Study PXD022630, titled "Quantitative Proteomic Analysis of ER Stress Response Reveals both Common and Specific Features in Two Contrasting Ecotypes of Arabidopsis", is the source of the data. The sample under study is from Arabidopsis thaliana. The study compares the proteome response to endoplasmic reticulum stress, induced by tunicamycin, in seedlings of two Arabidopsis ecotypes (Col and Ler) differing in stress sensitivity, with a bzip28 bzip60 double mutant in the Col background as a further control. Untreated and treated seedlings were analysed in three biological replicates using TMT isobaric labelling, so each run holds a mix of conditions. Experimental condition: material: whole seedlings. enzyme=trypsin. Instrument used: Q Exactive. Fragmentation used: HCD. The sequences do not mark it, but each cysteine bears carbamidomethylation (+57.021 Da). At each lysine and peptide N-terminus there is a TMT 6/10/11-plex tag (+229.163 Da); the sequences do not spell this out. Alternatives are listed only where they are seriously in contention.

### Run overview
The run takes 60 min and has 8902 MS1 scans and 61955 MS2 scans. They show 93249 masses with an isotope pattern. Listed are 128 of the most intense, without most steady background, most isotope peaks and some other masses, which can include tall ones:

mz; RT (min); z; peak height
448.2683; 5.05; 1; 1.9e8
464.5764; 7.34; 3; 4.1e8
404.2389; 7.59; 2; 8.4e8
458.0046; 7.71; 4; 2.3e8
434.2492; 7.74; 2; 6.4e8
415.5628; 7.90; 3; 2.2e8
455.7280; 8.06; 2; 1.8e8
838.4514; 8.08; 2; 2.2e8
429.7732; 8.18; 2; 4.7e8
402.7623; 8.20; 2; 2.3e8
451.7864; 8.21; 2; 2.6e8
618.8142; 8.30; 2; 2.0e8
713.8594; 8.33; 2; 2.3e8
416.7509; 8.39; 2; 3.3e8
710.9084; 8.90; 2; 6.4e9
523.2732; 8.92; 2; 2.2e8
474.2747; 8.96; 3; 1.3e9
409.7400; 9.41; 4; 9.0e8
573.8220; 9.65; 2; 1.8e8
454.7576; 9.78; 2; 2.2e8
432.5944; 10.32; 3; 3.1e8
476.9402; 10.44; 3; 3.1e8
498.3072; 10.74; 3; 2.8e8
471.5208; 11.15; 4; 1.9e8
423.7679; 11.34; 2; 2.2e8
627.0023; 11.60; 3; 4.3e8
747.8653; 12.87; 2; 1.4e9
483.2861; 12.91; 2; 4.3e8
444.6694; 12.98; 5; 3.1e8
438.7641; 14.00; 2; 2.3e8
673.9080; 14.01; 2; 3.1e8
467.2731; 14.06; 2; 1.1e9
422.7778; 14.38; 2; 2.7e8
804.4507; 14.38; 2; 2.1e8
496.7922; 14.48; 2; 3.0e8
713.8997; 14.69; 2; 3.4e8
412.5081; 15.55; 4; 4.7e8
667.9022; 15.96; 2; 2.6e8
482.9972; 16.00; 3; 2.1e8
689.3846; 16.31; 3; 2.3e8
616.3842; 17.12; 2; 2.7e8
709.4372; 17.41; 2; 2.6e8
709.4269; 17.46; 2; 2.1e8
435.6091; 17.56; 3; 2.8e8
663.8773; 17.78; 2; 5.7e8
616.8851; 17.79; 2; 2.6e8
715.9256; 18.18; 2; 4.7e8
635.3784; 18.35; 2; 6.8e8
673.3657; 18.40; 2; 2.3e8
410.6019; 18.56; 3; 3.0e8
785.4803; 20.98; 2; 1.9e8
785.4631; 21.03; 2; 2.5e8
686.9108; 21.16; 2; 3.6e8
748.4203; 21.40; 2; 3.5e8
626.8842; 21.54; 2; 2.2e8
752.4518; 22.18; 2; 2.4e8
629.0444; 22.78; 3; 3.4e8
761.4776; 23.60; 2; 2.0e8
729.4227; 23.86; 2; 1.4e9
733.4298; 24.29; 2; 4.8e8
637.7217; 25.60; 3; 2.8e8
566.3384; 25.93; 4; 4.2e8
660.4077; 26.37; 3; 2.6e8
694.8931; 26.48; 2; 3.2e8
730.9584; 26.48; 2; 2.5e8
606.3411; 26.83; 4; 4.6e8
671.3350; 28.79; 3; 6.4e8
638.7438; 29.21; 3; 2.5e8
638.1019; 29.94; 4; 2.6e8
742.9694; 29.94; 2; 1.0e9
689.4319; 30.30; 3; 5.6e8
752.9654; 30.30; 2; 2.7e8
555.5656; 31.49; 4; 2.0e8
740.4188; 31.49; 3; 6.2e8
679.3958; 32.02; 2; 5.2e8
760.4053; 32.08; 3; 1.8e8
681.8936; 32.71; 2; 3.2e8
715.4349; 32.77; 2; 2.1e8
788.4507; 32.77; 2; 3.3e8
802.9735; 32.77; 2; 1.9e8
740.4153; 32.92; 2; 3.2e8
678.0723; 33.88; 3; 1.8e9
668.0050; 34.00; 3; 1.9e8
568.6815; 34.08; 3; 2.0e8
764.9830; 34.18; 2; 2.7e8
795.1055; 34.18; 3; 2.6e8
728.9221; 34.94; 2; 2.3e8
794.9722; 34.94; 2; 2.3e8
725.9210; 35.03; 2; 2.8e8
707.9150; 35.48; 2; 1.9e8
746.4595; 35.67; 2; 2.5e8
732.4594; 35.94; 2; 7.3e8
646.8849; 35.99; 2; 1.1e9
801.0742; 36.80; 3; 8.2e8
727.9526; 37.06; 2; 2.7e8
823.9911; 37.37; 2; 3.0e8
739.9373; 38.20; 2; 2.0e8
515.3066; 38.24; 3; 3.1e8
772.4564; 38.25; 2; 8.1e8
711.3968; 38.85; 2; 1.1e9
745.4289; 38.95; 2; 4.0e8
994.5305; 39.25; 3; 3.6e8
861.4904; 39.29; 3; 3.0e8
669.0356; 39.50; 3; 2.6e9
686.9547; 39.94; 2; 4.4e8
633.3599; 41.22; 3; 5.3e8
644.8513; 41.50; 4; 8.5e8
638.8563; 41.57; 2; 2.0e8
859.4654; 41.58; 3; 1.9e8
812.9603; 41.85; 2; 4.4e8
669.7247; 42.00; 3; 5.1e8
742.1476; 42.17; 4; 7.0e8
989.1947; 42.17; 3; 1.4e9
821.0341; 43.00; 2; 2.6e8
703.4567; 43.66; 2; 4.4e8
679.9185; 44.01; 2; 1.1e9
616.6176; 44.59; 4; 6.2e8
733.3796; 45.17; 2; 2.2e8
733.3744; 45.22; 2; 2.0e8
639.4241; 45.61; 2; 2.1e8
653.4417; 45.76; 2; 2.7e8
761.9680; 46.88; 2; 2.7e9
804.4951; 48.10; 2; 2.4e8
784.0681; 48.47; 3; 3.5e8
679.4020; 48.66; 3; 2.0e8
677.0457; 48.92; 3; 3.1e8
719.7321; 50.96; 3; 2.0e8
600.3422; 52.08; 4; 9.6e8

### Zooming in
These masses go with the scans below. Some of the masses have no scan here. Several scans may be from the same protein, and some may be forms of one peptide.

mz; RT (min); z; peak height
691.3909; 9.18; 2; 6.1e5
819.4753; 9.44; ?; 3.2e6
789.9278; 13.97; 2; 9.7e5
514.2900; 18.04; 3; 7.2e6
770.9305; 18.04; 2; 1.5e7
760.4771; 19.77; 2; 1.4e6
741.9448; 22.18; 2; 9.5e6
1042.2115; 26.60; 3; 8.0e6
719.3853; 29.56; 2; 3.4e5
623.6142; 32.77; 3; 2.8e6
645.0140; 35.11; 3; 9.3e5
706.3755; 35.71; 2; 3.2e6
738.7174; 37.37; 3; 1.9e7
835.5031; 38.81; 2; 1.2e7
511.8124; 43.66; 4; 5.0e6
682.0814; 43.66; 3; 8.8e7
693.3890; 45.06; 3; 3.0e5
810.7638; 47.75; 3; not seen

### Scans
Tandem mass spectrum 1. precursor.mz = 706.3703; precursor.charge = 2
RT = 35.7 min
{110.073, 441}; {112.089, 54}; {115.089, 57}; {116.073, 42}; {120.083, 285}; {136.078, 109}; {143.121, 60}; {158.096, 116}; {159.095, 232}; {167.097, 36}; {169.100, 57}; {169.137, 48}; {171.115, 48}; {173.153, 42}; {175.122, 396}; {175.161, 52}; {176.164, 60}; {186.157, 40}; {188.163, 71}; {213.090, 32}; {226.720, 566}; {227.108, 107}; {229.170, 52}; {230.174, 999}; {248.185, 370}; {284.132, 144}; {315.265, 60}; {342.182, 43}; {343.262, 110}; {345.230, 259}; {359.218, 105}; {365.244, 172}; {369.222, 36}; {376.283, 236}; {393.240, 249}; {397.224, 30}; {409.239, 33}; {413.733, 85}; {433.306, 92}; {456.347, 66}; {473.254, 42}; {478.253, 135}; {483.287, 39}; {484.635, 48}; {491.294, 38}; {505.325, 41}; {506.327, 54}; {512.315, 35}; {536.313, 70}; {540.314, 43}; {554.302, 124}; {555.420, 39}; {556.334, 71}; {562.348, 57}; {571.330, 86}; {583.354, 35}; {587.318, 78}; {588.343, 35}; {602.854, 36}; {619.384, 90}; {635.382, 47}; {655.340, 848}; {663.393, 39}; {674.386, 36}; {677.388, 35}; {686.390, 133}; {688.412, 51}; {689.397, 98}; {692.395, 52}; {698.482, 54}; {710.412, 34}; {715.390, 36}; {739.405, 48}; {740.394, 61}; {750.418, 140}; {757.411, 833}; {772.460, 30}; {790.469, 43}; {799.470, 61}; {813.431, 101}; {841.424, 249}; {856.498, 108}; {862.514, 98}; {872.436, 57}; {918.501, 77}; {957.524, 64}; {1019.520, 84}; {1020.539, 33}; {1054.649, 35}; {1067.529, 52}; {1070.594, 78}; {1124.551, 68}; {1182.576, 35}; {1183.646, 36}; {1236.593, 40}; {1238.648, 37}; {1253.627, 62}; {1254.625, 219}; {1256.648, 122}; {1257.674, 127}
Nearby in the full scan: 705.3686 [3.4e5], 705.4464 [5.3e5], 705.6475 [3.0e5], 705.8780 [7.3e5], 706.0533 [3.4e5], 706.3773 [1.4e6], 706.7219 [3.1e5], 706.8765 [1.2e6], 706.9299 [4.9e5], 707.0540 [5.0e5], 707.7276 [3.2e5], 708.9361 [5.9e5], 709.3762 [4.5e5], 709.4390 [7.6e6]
Peptide call: YFDWPEGLR [99%]
Fragment assignments:
ion	m/z
y1 +R	175.122
y3 +GL	345.230
y5 +PE	571.330
y6 +W	757.411
y7 +D	872.436
y8 +F	1019.520
b1 +Y	393.240
b2 +F	540.314
b3 +D	655.340
b4 +W	841.424
b6 +PE	1067.529
b7 +G	1124.551
y1-NH3	158.096
y5-NH3	554.302
y6-H2O	739.405
y6-NH3	740.394
a1	365.244
a2	512.315
a4	813.431
internal PEG	284.132
imm(R-NH3)	112.089
imm(F)	120.083
imm(Y)	136.078
imm(W)	159.095
whole tag	230.174
y8 13C	1020.539

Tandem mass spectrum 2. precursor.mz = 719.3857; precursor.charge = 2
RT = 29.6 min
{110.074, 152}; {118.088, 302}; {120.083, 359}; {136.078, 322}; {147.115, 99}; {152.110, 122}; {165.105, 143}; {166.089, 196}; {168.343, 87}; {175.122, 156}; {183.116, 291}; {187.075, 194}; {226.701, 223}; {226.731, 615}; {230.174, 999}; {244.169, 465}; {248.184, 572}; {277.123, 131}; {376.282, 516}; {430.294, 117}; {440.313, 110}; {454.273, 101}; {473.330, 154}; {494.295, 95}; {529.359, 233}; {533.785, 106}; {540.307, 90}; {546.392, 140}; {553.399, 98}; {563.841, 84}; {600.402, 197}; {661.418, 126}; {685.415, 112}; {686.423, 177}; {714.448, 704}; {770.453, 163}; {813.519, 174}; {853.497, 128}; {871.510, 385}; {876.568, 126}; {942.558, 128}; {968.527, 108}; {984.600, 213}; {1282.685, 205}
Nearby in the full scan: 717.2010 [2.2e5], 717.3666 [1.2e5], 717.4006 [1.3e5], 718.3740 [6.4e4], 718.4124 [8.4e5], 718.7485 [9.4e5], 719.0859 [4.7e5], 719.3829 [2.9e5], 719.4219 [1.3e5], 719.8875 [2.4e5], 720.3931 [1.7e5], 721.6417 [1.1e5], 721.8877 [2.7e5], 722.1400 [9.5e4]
Peptide call: VTVANVESGGEF [99%]
Fragment assignments:
ion	m/z
y1 +F	166.089
b2 +VT	430.294
b3 +V	529.359
b4 +A	600.402
b5 +N	714.448
b6 +V	813.519
b7 +E	942.558
y2-H2O	277.123
imm(F)	120.083
whole tag	230.174

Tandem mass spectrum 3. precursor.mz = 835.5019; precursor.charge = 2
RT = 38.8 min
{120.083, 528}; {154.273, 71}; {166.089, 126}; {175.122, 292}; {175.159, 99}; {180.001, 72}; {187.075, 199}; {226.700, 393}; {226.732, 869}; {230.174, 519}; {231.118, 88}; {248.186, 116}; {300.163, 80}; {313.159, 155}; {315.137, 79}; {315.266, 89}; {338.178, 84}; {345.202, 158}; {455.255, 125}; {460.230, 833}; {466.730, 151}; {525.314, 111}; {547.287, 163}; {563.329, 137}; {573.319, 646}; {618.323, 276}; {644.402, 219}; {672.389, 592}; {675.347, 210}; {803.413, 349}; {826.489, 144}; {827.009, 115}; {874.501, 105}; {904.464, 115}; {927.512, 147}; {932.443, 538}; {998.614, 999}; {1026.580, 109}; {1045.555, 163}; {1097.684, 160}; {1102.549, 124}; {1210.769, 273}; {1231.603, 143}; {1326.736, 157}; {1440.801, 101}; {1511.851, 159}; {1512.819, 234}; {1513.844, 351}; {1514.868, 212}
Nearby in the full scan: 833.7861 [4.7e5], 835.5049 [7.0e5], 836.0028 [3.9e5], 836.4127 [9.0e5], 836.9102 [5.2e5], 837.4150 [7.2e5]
Peptide call: DDLVPTGVVAVISR [99%]
Fragment assignments:
ion	m/z
y1 +R	175.122
y10	998.614
y11 +V	1097.684
y12 +L	1210.769
b1 +D	345.202
b2 +D	460.230
b3 +L	573.319
b4 +V	672.389
b7 +PTG	927.512
b8 +V	1026.580
parent-H2O(2+)	826.489
internal PTGVVA	525.314
whole tag	230.174
Apparently also in the isolation window: EGMAGQELGEQFF [z=2] - y1 166.089, y2 313.159, b3 547.287, b4 618.323, b5 675.347, b6 803.413, b7 932.443, b9 1102.549, b10 1231.603

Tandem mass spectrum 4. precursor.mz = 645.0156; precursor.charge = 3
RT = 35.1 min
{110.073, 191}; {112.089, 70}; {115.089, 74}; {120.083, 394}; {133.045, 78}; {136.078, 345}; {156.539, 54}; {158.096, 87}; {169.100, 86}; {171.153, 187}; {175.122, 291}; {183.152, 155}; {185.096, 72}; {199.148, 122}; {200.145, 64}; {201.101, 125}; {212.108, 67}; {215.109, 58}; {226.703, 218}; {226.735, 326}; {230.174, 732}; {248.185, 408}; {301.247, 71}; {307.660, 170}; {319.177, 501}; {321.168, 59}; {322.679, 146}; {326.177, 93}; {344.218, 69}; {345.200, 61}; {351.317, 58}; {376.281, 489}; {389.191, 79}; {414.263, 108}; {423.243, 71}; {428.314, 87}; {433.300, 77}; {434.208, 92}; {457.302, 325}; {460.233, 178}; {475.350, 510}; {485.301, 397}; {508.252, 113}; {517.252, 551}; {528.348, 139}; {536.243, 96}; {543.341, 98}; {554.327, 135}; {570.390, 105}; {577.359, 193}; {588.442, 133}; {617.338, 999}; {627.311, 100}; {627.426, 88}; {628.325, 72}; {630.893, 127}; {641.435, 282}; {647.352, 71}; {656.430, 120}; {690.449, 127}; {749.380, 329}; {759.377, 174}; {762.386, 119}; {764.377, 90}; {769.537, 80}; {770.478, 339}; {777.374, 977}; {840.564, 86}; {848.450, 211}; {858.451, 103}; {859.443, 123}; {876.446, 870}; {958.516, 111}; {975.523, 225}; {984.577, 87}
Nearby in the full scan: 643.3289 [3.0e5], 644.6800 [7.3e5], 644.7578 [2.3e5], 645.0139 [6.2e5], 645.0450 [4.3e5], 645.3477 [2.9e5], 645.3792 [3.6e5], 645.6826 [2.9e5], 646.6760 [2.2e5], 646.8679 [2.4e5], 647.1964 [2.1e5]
Peptide call: DDGPYVVVVDPLDGSR at M+1 [99%]
Fragment assignments:
ion	m/z
y1 +R	175.122
y3 +GS	319.177
y4 +D	434.208
y6(2+) +PL	322.679
y7 +D	759.377
y8 +V	858.451
b1 +D	345.200
b2 +D	460.233
b3 +G	517.252
b5 +PY	777.374
b6 +V	876.446
b7 +V	975.523
y1-NH3	158.096
y6-NH3	627.311
a5	749.380
a6	848.450
internal DPL	326.177
imm(R-NH3)	112.089
imm(Y)	136.078
whole tag	230.174
y6-NH3 13C	628.325
y8 13C	859.443

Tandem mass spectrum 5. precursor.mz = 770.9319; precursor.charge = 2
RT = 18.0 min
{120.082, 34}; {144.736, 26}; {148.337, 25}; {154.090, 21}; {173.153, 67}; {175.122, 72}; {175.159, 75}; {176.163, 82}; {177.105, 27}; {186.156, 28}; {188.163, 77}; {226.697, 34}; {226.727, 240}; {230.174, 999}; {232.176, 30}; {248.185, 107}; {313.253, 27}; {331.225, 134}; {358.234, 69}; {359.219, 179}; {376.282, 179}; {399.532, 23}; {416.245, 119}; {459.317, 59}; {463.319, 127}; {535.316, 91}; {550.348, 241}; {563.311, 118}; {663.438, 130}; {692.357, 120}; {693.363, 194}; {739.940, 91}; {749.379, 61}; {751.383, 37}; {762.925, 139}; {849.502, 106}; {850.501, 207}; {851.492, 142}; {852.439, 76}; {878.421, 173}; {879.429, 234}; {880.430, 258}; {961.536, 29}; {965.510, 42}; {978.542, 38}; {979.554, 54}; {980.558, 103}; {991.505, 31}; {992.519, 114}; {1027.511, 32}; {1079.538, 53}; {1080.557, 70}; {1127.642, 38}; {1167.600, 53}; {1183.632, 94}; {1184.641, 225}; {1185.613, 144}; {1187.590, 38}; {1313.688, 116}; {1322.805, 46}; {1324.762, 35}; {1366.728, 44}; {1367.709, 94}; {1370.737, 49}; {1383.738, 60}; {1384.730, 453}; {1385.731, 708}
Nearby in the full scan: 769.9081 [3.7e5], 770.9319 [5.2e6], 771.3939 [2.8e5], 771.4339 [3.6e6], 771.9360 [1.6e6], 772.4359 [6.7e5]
Peptide call: EGFEGEISSK [99%]
Fragment assignments:
ion	m/z
y1 +K	376.282
y2 +S	463.319
y3 +S	550.348
y4 +I	663.438
y6 +GE	849.502
y7 +E	978.542
b1 +E	359.219
b2 +G	416.245
b3 +F	563.311
b4 +E	692.357
b5 +G	749.379
b6 +E	878.421
b7 +I	991.505
a1	331.225
a3	535.316
imm(F)	120.082
whole tag	230.174

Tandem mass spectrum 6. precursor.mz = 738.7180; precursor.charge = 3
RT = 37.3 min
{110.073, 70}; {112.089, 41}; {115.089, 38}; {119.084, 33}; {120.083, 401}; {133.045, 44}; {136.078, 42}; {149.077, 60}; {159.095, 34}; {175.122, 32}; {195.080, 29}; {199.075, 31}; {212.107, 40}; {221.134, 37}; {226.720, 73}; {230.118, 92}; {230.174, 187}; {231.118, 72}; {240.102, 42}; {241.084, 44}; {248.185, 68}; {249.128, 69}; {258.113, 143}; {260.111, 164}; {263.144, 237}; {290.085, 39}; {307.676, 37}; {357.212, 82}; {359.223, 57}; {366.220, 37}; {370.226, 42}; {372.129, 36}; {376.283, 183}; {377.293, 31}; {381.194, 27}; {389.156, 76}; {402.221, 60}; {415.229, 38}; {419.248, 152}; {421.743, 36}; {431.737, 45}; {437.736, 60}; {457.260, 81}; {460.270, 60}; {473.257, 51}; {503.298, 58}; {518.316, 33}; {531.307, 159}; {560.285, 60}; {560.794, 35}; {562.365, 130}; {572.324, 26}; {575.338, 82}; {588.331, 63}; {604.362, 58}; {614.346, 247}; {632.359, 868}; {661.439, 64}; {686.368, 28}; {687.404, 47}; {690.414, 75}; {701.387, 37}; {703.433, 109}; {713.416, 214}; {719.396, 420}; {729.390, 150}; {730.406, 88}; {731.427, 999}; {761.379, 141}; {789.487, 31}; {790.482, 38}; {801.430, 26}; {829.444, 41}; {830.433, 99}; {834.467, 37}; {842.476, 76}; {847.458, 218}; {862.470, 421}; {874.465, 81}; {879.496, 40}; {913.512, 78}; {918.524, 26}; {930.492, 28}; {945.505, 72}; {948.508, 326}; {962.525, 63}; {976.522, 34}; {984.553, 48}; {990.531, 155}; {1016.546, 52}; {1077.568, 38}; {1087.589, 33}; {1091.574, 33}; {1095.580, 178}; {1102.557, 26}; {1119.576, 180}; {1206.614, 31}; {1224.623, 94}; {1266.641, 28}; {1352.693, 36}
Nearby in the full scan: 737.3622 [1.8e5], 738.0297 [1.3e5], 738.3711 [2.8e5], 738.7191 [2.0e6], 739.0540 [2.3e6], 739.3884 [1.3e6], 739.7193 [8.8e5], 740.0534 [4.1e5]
Peptide call: ETATVMQEFTQSGGVRPF [98%]
Fragment assignments:
ion	m/z
y2 +PF	263.144
y3 +R	419.248
y4 +V	518.316
y5 +G	575.338
y7 +SG	719.396
y8 +Q	847.458
y9 +T	948.508
y10 +F	1095.580
y11 +E	1224.623
y12 +Q	1352.693
b1 +E	359.223
b2 +T	460.270
b3 +A	531.307
b4 +T	632.359
b5 +V	731.427
b6 +M	862.470
b7 +Q	990.531
b8 +E	1119.576
b9 +F	1266.641
y3-NH3	402.221
y7-H2O	701.387
y8-H2O	829.444
y8-NH3	830.433
y8-H2O(2+)	415.229
y9-H2O	930.492
y10-H2O	1077.568
y11-H2O	1206.614
b4-H2O	614.346
b5-H2O	713.416
b8-NH3	1102.557
a4	604.362
a5	703.433
a6	834.467
a7	962.525
a8	1091.574
internal TQ-H2O	212.107
internal FT-CO	221.134
internal TQ	230.118
internal VM	231.118
internal QE-H2O	240.102
internal FT	249.128
internal QE	258.113
internal MQ	260.111
internal GGVR	370.226
internal MQE	389.156
imm(R-NH3)	112.089
imm(F)	120.083
whole tag	230.174

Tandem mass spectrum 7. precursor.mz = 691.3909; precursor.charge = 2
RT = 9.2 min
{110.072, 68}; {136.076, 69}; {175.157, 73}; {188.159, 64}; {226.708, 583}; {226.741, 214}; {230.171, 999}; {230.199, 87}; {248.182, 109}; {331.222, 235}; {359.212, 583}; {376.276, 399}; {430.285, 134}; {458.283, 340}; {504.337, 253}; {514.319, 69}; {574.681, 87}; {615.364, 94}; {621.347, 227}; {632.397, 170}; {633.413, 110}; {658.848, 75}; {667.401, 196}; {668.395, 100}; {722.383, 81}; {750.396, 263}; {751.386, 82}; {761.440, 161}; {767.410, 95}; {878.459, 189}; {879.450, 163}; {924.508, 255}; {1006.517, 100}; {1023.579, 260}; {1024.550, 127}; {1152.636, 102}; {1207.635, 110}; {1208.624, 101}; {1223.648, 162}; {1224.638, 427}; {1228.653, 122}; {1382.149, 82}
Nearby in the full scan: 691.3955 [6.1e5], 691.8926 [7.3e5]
Peptide call: EVYEQQK [90%]
Fragment assignments:
ion	m/z
y1 +K	376.276
y2 +Q	504.337
y3 +Q	632.397
y4 +E	761.440
y5 +Y	924.508
y6 +V	1023.579
b1 +E	359.212
b2 +V	458.283
b3 +Y	621.347
b4 +E	750.396
b5 +Q	878.459
b6 +Q	1006.517
y3-NH3	615.364
a1	331.222
a2	430.285
imm(Y)	136.076
whole tag	230.171
b5 13C	879.450

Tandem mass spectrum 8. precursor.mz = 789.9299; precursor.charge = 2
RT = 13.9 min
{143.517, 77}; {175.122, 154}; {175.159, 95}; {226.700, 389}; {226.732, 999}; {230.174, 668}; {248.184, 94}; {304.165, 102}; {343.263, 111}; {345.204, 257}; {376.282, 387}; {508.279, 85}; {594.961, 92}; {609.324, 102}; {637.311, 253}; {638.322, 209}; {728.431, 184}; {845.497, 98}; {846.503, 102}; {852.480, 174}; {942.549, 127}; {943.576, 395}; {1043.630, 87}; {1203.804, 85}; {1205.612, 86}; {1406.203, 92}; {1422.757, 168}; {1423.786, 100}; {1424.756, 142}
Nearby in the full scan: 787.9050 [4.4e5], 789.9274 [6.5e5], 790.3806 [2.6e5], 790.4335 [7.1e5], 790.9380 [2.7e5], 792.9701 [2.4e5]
Peptide call: no peptide assigned

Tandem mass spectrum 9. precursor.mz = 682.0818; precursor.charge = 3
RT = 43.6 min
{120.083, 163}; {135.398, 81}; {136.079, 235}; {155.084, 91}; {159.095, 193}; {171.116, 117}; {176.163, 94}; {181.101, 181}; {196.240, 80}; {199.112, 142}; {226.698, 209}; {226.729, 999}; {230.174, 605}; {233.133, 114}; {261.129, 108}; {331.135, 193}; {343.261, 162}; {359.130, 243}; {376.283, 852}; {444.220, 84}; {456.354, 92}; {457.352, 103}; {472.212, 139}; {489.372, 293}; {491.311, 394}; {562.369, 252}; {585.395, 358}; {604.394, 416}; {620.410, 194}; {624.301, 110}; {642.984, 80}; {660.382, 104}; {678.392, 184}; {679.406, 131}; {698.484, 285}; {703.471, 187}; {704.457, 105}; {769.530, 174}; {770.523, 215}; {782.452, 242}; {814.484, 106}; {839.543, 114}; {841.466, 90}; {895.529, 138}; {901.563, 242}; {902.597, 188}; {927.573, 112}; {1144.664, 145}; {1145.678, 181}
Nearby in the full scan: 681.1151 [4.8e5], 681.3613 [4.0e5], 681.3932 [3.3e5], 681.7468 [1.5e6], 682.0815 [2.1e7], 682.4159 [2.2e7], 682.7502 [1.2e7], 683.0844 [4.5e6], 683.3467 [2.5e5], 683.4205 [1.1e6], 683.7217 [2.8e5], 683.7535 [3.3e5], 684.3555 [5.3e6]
Peptide call: LLELASATDPTVLDK [99%]
Fragment assignments:
ion	m/z
y1 +K	376.283
y2 +D	491.311
y3 +L	604.394
y4 +V	703.471
y6 +PT	901.563
b1 +L	343.261
b2 +L	456.354
b3 +E	585.395
b4 +L	698.484
b5 +A	769.530
b7 +SA	927.573
whole tag	230.174

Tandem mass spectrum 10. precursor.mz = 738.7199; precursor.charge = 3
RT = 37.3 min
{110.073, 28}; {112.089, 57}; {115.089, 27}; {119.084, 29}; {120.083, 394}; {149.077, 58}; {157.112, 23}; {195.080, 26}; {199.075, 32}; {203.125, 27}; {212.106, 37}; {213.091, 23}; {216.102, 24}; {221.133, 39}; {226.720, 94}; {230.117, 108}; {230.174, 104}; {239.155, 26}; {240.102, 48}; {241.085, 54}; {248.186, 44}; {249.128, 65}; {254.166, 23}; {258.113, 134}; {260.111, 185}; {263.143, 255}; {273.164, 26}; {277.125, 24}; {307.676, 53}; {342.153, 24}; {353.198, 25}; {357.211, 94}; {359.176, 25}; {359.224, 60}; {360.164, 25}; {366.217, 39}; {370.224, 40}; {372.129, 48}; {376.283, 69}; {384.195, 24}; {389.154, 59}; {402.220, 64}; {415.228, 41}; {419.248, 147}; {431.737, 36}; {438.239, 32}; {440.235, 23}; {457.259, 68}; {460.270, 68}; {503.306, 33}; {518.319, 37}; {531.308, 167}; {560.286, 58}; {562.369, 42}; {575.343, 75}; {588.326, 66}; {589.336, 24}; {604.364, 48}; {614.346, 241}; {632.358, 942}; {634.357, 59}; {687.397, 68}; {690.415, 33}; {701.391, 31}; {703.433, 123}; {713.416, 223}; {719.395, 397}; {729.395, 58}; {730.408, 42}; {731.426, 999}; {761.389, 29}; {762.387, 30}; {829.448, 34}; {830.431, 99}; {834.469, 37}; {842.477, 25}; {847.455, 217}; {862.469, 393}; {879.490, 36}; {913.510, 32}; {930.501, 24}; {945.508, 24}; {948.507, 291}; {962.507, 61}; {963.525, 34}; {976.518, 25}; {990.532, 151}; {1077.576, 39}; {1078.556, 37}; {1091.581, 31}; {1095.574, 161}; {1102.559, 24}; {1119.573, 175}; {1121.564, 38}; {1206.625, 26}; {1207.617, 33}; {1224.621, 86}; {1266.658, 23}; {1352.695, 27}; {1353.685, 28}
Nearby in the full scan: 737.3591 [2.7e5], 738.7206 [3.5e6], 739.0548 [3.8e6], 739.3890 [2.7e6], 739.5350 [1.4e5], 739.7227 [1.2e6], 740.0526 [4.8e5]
The same precursor as scan 6 and at about the same time. Recurring here: scan 6's y4, y5, y7, y8, y9, y10, y11 and y12.
Peptide call: ETATVMQEFTQSGGVRPF [98%]
Fragment assignments:
ion	m/z
y2 +PF	263.143
y3 +R	419.248
y4 +V	518.319
y5 +G	575.343
y7 +SG	719.395
y8 +Q	847.455
y9 +T	948.507
y10 +F	1095.574
y11 +E	1224.621
y12 +Q	1352.695
b1 +E	359.224
b2 +T	460.270
b3 +A	531.308
b4 +T	632.358
b5 +V	731.426
b6 +M	862.469
b7 +Q	990.532
b8 +E	1119.573
b9 +F	1266.658
b16(2+)	976.518
y3-NH3	402.220
y7-H2O	701.391
y8-H2O	829.448
y8-NH3	830.431
y8-H2O(2+)	415.228
y9-H2O	930.501
y10-H2O	1077.576
y10-NH3	1078.556
y11-H2O	1206.625
b4-H2O	614.346
b5-H2O	713.416
b8-NH3	1102.559
a3	503.306
a4	604.364
a5	703.433
a6	834.469
a8	1091.581
internal TQ-H2O	212.106
internal QS	216.102
internal FT-CO	221.133
internal TQ	230.117
internal QE-H2O	240.102
internal FT	249.128
internal RP	254.166
internal QE	258.113
internal MQ	260.111
internal EF	277.125
internal VMQ	359.176
internal GGVR	370.224
internal MQE	389.154
imm(R-NH3)	112.089
imm(F)	120.083
whole tag	230.174
y11-H2O 13C	1207.617
y12 13C	1353.685

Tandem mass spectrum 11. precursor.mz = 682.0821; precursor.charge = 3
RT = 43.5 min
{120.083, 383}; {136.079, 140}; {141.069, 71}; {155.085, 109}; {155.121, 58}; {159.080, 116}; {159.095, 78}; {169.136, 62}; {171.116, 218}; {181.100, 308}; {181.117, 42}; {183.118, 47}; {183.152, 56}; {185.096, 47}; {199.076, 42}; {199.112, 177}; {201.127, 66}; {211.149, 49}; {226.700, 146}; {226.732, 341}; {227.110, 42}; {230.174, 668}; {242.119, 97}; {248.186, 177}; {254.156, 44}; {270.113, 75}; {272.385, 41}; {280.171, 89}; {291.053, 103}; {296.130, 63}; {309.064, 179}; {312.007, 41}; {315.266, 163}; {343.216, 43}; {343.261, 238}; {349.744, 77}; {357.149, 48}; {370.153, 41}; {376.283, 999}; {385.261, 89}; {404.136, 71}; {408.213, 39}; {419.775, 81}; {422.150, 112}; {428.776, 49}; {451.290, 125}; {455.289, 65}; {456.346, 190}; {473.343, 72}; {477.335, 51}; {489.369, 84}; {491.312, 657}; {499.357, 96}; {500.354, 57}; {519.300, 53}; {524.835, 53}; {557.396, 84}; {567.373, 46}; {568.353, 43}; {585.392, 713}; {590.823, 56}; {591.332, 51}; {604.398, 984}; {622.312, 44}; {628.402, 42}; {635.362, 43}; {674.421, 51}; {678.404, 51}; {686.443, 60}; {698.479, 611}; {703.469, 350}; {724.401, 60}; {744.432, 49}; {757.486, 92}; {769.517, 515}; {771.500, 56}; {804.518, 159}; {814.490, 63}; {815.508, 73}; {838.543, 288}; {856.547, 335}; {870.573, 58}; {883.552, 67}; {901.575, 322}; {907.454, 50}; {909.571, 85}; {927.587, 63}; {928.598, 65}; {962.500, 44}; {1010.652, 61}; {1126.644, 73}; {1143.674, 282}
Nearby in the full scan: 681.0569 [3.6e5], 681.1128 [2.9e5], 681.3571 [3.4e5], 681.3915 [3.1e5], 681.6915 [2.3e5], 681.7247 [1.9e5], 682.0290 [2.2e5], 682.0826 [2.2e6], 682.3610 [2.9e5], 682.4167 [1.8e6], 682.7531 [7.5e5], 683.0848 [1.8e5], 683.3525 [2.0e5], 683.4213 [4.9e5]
Same precursor as scan 9 and at about the same time. Recurring here: scan 9's b4, b5, b7, y1, y2, y3, y4 and y6.
Peptide call: LLELASATDPTVLDK [99%]
Fragment assignments:
ion	m/z
y1 +K	376.283
y2 +D	491.312
y3 +L	604.398
y4 +V	703.469
y5 +T	804.518
y6 +P	901.575
y6(2+)	451.290
b1 +L	343.261
b2 +L	456.346
b3 +E	585.392
b4 +L	698.479
b5 +A	769.517
b6 +S	856.547
b7 +A	927.587
b9 +TD	1143.674
y4-NH3	686.443
b6-H2O	838.543
b7-H2O	909.571
a1	315.266
a3	557.396
internal AS-H2O	141.069
internal AS	159.080
internal PT-CO	171.116
internal PT-H2O	181.100
internal TV-H2O	183.118
internal PT	199.112
internal TV	201.127
whole tag	230.174
b7 13C	928.598

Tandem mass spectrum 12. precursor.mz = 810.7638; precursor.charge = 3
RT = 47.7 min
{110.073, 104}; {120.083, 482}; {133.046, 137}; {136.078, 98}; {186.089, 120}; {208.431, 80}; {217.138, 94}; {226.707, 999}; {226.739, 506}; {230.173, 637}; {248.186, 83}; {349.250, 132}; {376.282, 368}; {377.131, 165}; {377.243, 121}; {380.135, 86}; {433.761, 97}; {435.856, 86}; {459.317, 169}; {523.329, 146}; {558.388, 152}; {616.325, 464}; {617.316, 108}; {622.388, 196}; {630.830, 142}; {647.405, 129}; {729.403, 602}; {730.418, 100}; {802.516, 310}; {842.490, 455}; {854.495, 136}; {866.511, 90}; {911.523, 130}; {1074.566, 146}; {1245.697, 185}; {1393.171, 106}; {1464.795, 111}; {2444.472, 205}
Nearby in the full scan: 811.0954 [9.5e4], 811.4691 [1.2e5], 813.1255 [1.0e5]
Peptide call: GVDDIICFSVNDPFVM[Oxidation]K [90%]
Fragment assignments:
ion	m/z
y1 +K	376.282
y3 +VM[Oxidation]	622.388
y5 +PF	866.511
y5(2+)	433.761
b4	616.325
b5 +I	729.403
b6 +I	842.490
y2-CH4SO	459.317
y3-CH4SO	558.388
y5-CH4SO	802.516
imm(F)	120.083
imm(C(cam))	133.046
whole tag	230.173
b5 13C	730.418

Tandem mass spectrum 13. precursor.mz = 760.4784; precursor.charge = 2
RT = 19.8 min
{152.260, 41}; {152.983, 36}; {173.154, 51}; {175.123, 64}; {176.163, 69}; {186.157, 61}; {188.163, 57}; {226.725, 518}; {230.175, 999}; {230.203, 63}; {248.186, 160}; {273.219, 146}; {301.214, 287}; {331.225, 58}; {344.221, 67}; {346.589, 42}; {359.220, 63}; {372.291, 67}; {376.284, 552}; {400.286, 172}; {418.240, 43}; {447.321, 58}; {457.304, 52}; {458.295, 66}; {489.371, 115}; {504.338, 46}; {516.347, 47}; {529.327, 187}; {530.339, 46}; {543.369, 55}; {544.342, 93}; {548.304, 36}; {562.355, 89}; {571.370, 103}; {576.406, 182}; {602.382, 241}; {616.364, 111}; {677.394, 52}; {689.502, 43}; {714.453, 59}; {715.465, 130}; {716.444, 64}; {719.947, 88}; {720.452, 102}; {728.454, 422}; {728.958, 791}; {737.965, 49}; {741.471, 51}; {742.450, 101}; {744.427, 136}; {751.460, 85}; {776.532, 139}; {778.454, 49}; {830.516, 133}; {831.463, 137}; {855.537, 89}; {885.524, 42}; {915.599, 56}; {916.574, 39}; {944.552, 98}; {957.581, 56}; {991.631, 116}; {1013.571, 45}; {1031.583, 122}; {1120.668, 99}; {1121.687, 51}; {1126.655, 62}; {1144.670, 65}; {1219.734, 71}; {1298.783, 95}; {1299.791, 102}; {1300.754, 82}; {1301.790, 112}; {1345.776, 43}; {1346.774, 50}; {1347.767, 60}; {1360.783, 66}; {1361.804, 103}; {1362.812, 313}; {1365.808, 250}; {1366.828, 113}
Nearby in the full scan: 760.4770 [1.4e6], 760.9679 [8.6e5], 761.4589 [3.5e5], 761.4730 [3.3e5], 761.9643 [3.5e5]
Peptide call: AVESQSLSIK [90%]
Fragment assignments:
ion	m/z
y1 +K	376.284
y2 +I	489.371
y3 +S	576.406
y4 +L	689.502
y5 +S	776.532
y7 +SQ	991.631
y8 +E	1120.668
y9 +V	1219.734
b1 +A	301.214
b2 +V	400.286
b3 +E	529.327
b4 +S	616.364
b5 +Q	744.427
b6 +S	831.463
b7 +L	944.552
b8 +S	1031.583
b9 +I	1144.670
b8-H2O	1013.571
b9-H2O	1126.655
a1	273.219
a2	372.291
parent-H2O(2+)	751.460
whole tag	230.175
b3 13C	530.339
y8 13C	1121.687

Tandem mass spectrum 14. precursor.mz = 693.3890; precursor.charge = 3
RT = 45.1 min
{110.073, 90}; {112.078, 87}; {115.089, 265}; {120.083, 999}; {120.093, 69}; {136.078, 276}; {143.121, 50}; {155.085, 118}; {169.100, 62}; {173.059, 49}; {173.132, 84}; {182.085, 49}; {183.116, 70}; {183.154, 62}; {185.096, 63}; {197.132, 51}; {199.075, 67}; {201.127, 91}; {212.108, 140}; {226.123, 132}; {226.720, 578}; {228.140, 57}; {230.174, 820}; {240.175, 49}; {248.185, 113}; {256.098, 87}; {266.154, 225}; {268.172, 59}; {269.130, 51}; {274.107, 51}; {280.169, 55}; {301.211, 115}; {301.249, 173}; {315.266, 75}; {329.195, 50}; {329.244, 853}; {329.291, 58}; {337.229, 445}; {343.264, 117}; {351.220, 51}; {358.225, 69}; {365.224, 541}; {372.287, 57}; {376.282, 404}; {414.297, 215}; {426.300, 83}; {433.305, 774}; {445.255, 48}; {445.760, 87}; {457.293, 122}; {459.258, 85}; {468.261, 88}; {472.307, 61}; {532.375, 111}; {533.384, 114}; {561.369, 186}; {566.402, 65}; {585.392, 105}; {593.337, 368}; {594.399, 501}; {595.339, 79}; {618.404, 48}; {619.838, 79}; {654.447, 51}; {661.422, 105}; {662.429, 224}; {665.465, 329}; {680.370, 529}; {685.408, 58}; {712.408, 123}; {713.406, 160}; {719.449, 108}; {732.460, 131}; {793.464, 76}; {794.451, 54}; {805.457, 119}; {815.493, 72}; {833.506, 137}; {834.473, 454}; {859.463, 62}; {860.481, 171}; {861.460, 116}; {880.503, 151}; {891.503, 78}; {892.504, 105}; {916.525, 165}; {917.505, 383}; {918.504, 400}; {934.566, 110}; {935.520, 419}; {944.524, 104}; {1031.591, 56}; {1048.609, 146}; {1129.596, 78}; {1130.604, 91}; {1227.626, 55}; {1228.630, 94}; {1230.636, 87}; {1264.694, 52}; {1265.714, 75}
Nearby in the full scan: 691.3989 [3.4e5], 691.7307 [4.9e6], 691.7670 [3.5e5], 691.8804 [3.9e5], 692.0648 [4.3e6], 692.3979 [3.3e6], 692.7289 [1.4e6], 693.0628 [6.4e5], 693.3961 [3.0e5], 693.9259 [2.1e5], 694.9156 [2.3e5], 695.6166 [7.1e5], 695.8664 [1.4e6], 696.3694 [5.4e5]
Peptide call: no reliable match

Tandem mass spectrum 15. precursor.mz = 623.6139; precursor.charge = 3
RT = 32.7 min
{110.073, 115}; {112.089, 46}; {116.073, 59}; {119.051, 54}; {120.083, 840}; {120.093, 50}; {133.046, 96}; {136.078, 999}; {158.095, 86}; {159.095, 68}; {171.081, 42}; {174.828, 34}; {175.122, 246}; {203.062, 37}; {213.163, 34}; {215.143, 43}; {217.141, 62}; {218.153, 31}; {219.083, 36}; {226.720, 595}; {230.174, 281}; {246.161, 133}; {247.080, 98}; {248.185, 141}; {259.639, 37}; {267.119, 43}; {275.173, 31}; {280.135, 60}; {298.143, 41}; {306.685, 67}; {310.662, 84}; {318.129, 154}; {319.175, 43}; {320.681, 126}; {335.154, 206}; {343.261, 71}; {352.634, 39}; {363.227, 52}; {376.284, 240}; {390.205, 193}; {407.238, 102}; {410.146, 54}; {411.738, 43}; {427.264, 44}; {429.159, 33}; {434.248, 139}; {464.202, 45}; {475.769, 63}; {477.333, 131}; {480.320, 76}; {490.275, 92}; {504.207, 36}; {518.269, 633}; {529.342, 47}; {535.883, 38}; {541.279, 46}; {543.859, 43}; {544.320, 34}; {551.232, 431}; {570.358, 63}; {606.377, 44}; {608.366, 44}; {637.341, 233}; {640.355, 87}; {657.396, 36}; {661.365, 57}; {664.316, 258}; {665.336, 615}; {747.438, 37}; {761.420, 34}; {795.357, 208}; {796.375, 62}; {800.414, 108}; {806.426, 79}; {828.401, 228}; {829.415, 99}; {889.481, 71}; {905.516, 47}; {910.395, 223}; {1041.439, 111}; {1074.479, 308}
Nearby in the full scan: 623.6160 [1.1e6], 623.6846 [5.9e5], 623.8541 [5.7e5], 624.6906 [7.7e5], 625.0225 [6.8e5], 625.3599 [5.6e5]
Peptide call: CQFYMDMLSECR [99%]
Fragment assignments:
ion	m/z
y1 +R	175.122
y2 +C	335.154
y3 +E	464.202
y4 +S	551.232
y5 +L	664.316
y6 +M	795.357
y7 +D	910.395
y8 +M	1041.439
b1 +C	390.205
b2 +Q	518.269
b3 +F	665.336
b4 +Y	828.401
b6 +MD	1074.479
y1-NH3	158.095
y2-NH3	318.129
y4-H2O(2+)	267.119
a2	490.275
a3	637.341
a4	800.414
internal MD-CO	219.083
internal MD	247.080
internal YMD	410.146
imm(R-NH3)	112.089
imm(F)	120.083
imm(C(cam))	133.046
imm(Y)	136.078
whole tag	230.174
b4 13C	829.415

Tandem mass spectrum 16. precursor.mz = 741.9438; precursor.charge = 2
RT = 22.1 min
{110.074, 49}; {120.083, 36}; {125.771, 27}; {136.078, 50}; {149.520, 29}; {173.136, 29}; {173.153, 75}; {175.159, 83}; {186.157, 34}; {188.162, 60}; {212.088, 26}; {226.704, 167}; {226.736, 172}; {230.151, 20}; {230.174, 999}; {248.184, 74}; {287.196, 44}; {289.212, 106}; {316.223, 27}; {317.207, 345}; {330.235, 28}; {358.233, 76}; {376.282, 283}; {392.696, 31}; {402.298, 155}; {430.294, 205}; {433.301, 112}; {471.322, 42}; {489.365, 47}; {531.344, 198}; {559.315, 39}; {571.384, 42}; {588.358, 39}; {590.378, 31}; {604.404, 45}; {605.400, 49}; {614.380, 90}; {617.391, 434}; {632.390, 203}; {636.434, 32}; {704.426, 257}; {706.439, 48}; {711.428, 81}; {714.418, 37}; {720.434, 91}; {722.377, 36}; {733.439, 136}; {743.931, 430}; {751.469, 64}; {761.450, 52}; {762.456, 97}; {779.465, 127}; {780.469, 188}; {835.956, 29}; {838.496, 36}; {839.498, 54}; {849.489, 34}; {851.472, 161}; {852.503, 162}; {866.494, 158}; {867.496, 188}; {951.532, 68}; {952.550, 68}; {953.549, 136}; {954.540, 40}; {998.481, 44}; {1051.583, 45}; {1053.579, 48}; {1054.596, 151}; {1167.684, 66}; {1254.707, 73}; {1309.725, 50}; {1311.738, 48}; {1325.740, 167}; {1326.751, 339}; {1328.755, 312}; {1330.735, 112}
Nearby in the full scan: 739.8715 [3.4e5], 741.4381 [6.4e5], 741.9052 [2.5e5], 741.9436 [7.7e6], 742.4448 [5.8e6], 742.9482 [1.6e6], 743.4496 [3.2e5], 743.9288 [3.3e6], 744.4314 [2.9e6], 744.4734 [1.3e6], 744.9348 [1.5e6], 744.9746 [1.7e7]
Peptide call: SLTTFSPSGK [99%]
Fragment assignments:
ion	m/z
y1 +K	376.282
y2 +G	433.301
y4 +PS	617.391
y5 +S	704.426
y7 +TF	952.550
y8 +T	1053.579
b1 +S	317.207
b2 +L	430.294
b3 +T	531.344
b4 +T	632.390
b5 +F	779.465
b6 +S	866.494
b4-H2O	614.380
b5-H2O	761.450
a1	289.212
a2	402.298
a4	604.404
a5	751.469
a6	838.496
parent-NH3(2+)	733.439
imm(F)	120.083
whole tag	230.174

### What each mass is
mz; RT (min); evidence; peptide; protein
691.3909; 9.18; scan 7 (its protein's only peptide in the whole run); EVYEQQK; CYCT1-4 (or a close relative) (rests on one peptide)
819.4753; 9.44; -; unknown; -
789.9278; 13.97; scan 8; unknown; -
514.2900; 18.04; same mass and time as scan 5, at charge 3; EGFEGEISSK; PAB1 (or a close relative)
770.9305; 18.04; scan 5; EGFEGEISSK; PAB1 (or a close relative)
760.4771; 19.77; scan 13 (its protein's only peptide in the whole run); AVESQSLSIK; OST1A (rests on one peptide)
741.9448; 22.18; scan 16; SLTTFSPSGK; PAB1 (or a close relative)
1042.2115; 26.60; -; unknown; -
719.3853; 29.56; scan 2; VTVANVESGGEF; PRXIIB (or a close relative)
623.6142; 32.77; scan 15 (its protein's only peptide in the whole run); CQFYMDMLSECR; hypothetical protein (A0A178UEN0) (rests on one peptide)
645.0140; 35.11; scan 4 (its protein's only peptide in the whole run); DDGPYVVVVDPLDGSR at M+1; fructose-bisphosphatase (A0A1S5M0M6) (rests on one peptide)
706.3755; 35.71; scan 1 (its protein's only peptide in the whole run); YFDWPEGLR; fructose-bisphosphatase (A0A1S5M0M6) (rests on one peptide)
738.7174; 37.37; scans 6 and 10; ETATVMQEFTQSGGVRPF; PAB1 (or a close relative)
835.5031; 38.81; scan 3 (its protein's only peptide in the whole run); DDLVPTGVVAVISR; AAO2 (rests on one peptide)
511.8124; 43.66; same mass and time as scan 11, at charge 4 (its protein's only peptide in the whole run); LLELASATDPTVLDK; THF1 (rests on one peptide)
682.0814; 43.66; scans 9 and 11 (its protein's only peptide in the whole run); LLELASATDPTVLDK; THF1 (rests on one peptide)
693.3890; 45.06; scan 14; unknown; -
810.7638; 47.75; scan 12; GVDDIICFSVNDPFVM[Oxidation]K; a variant or close relative of PRXIIB

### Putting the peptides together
- Scans 1 and 4: 2 peptides of fructose-bisphosphatase (At5g64380, A0A1S5M0M6). These scans cover residues 169-184 and 282-290 of its 404 residues.
- Scans 2 and 12: 2 peptides of Peroxiredoxin-2B (PRXIIB, Q9XEX2) or of its close relatives.
- Scans 5, 6, 10 and 16: 3 peptides of Proteasome subunit alpha type-2-A (PAB1, O23708). These scans cover residues 9-18, 113-130 and 197-206 of its 235 residues. Each could also come from a close relative.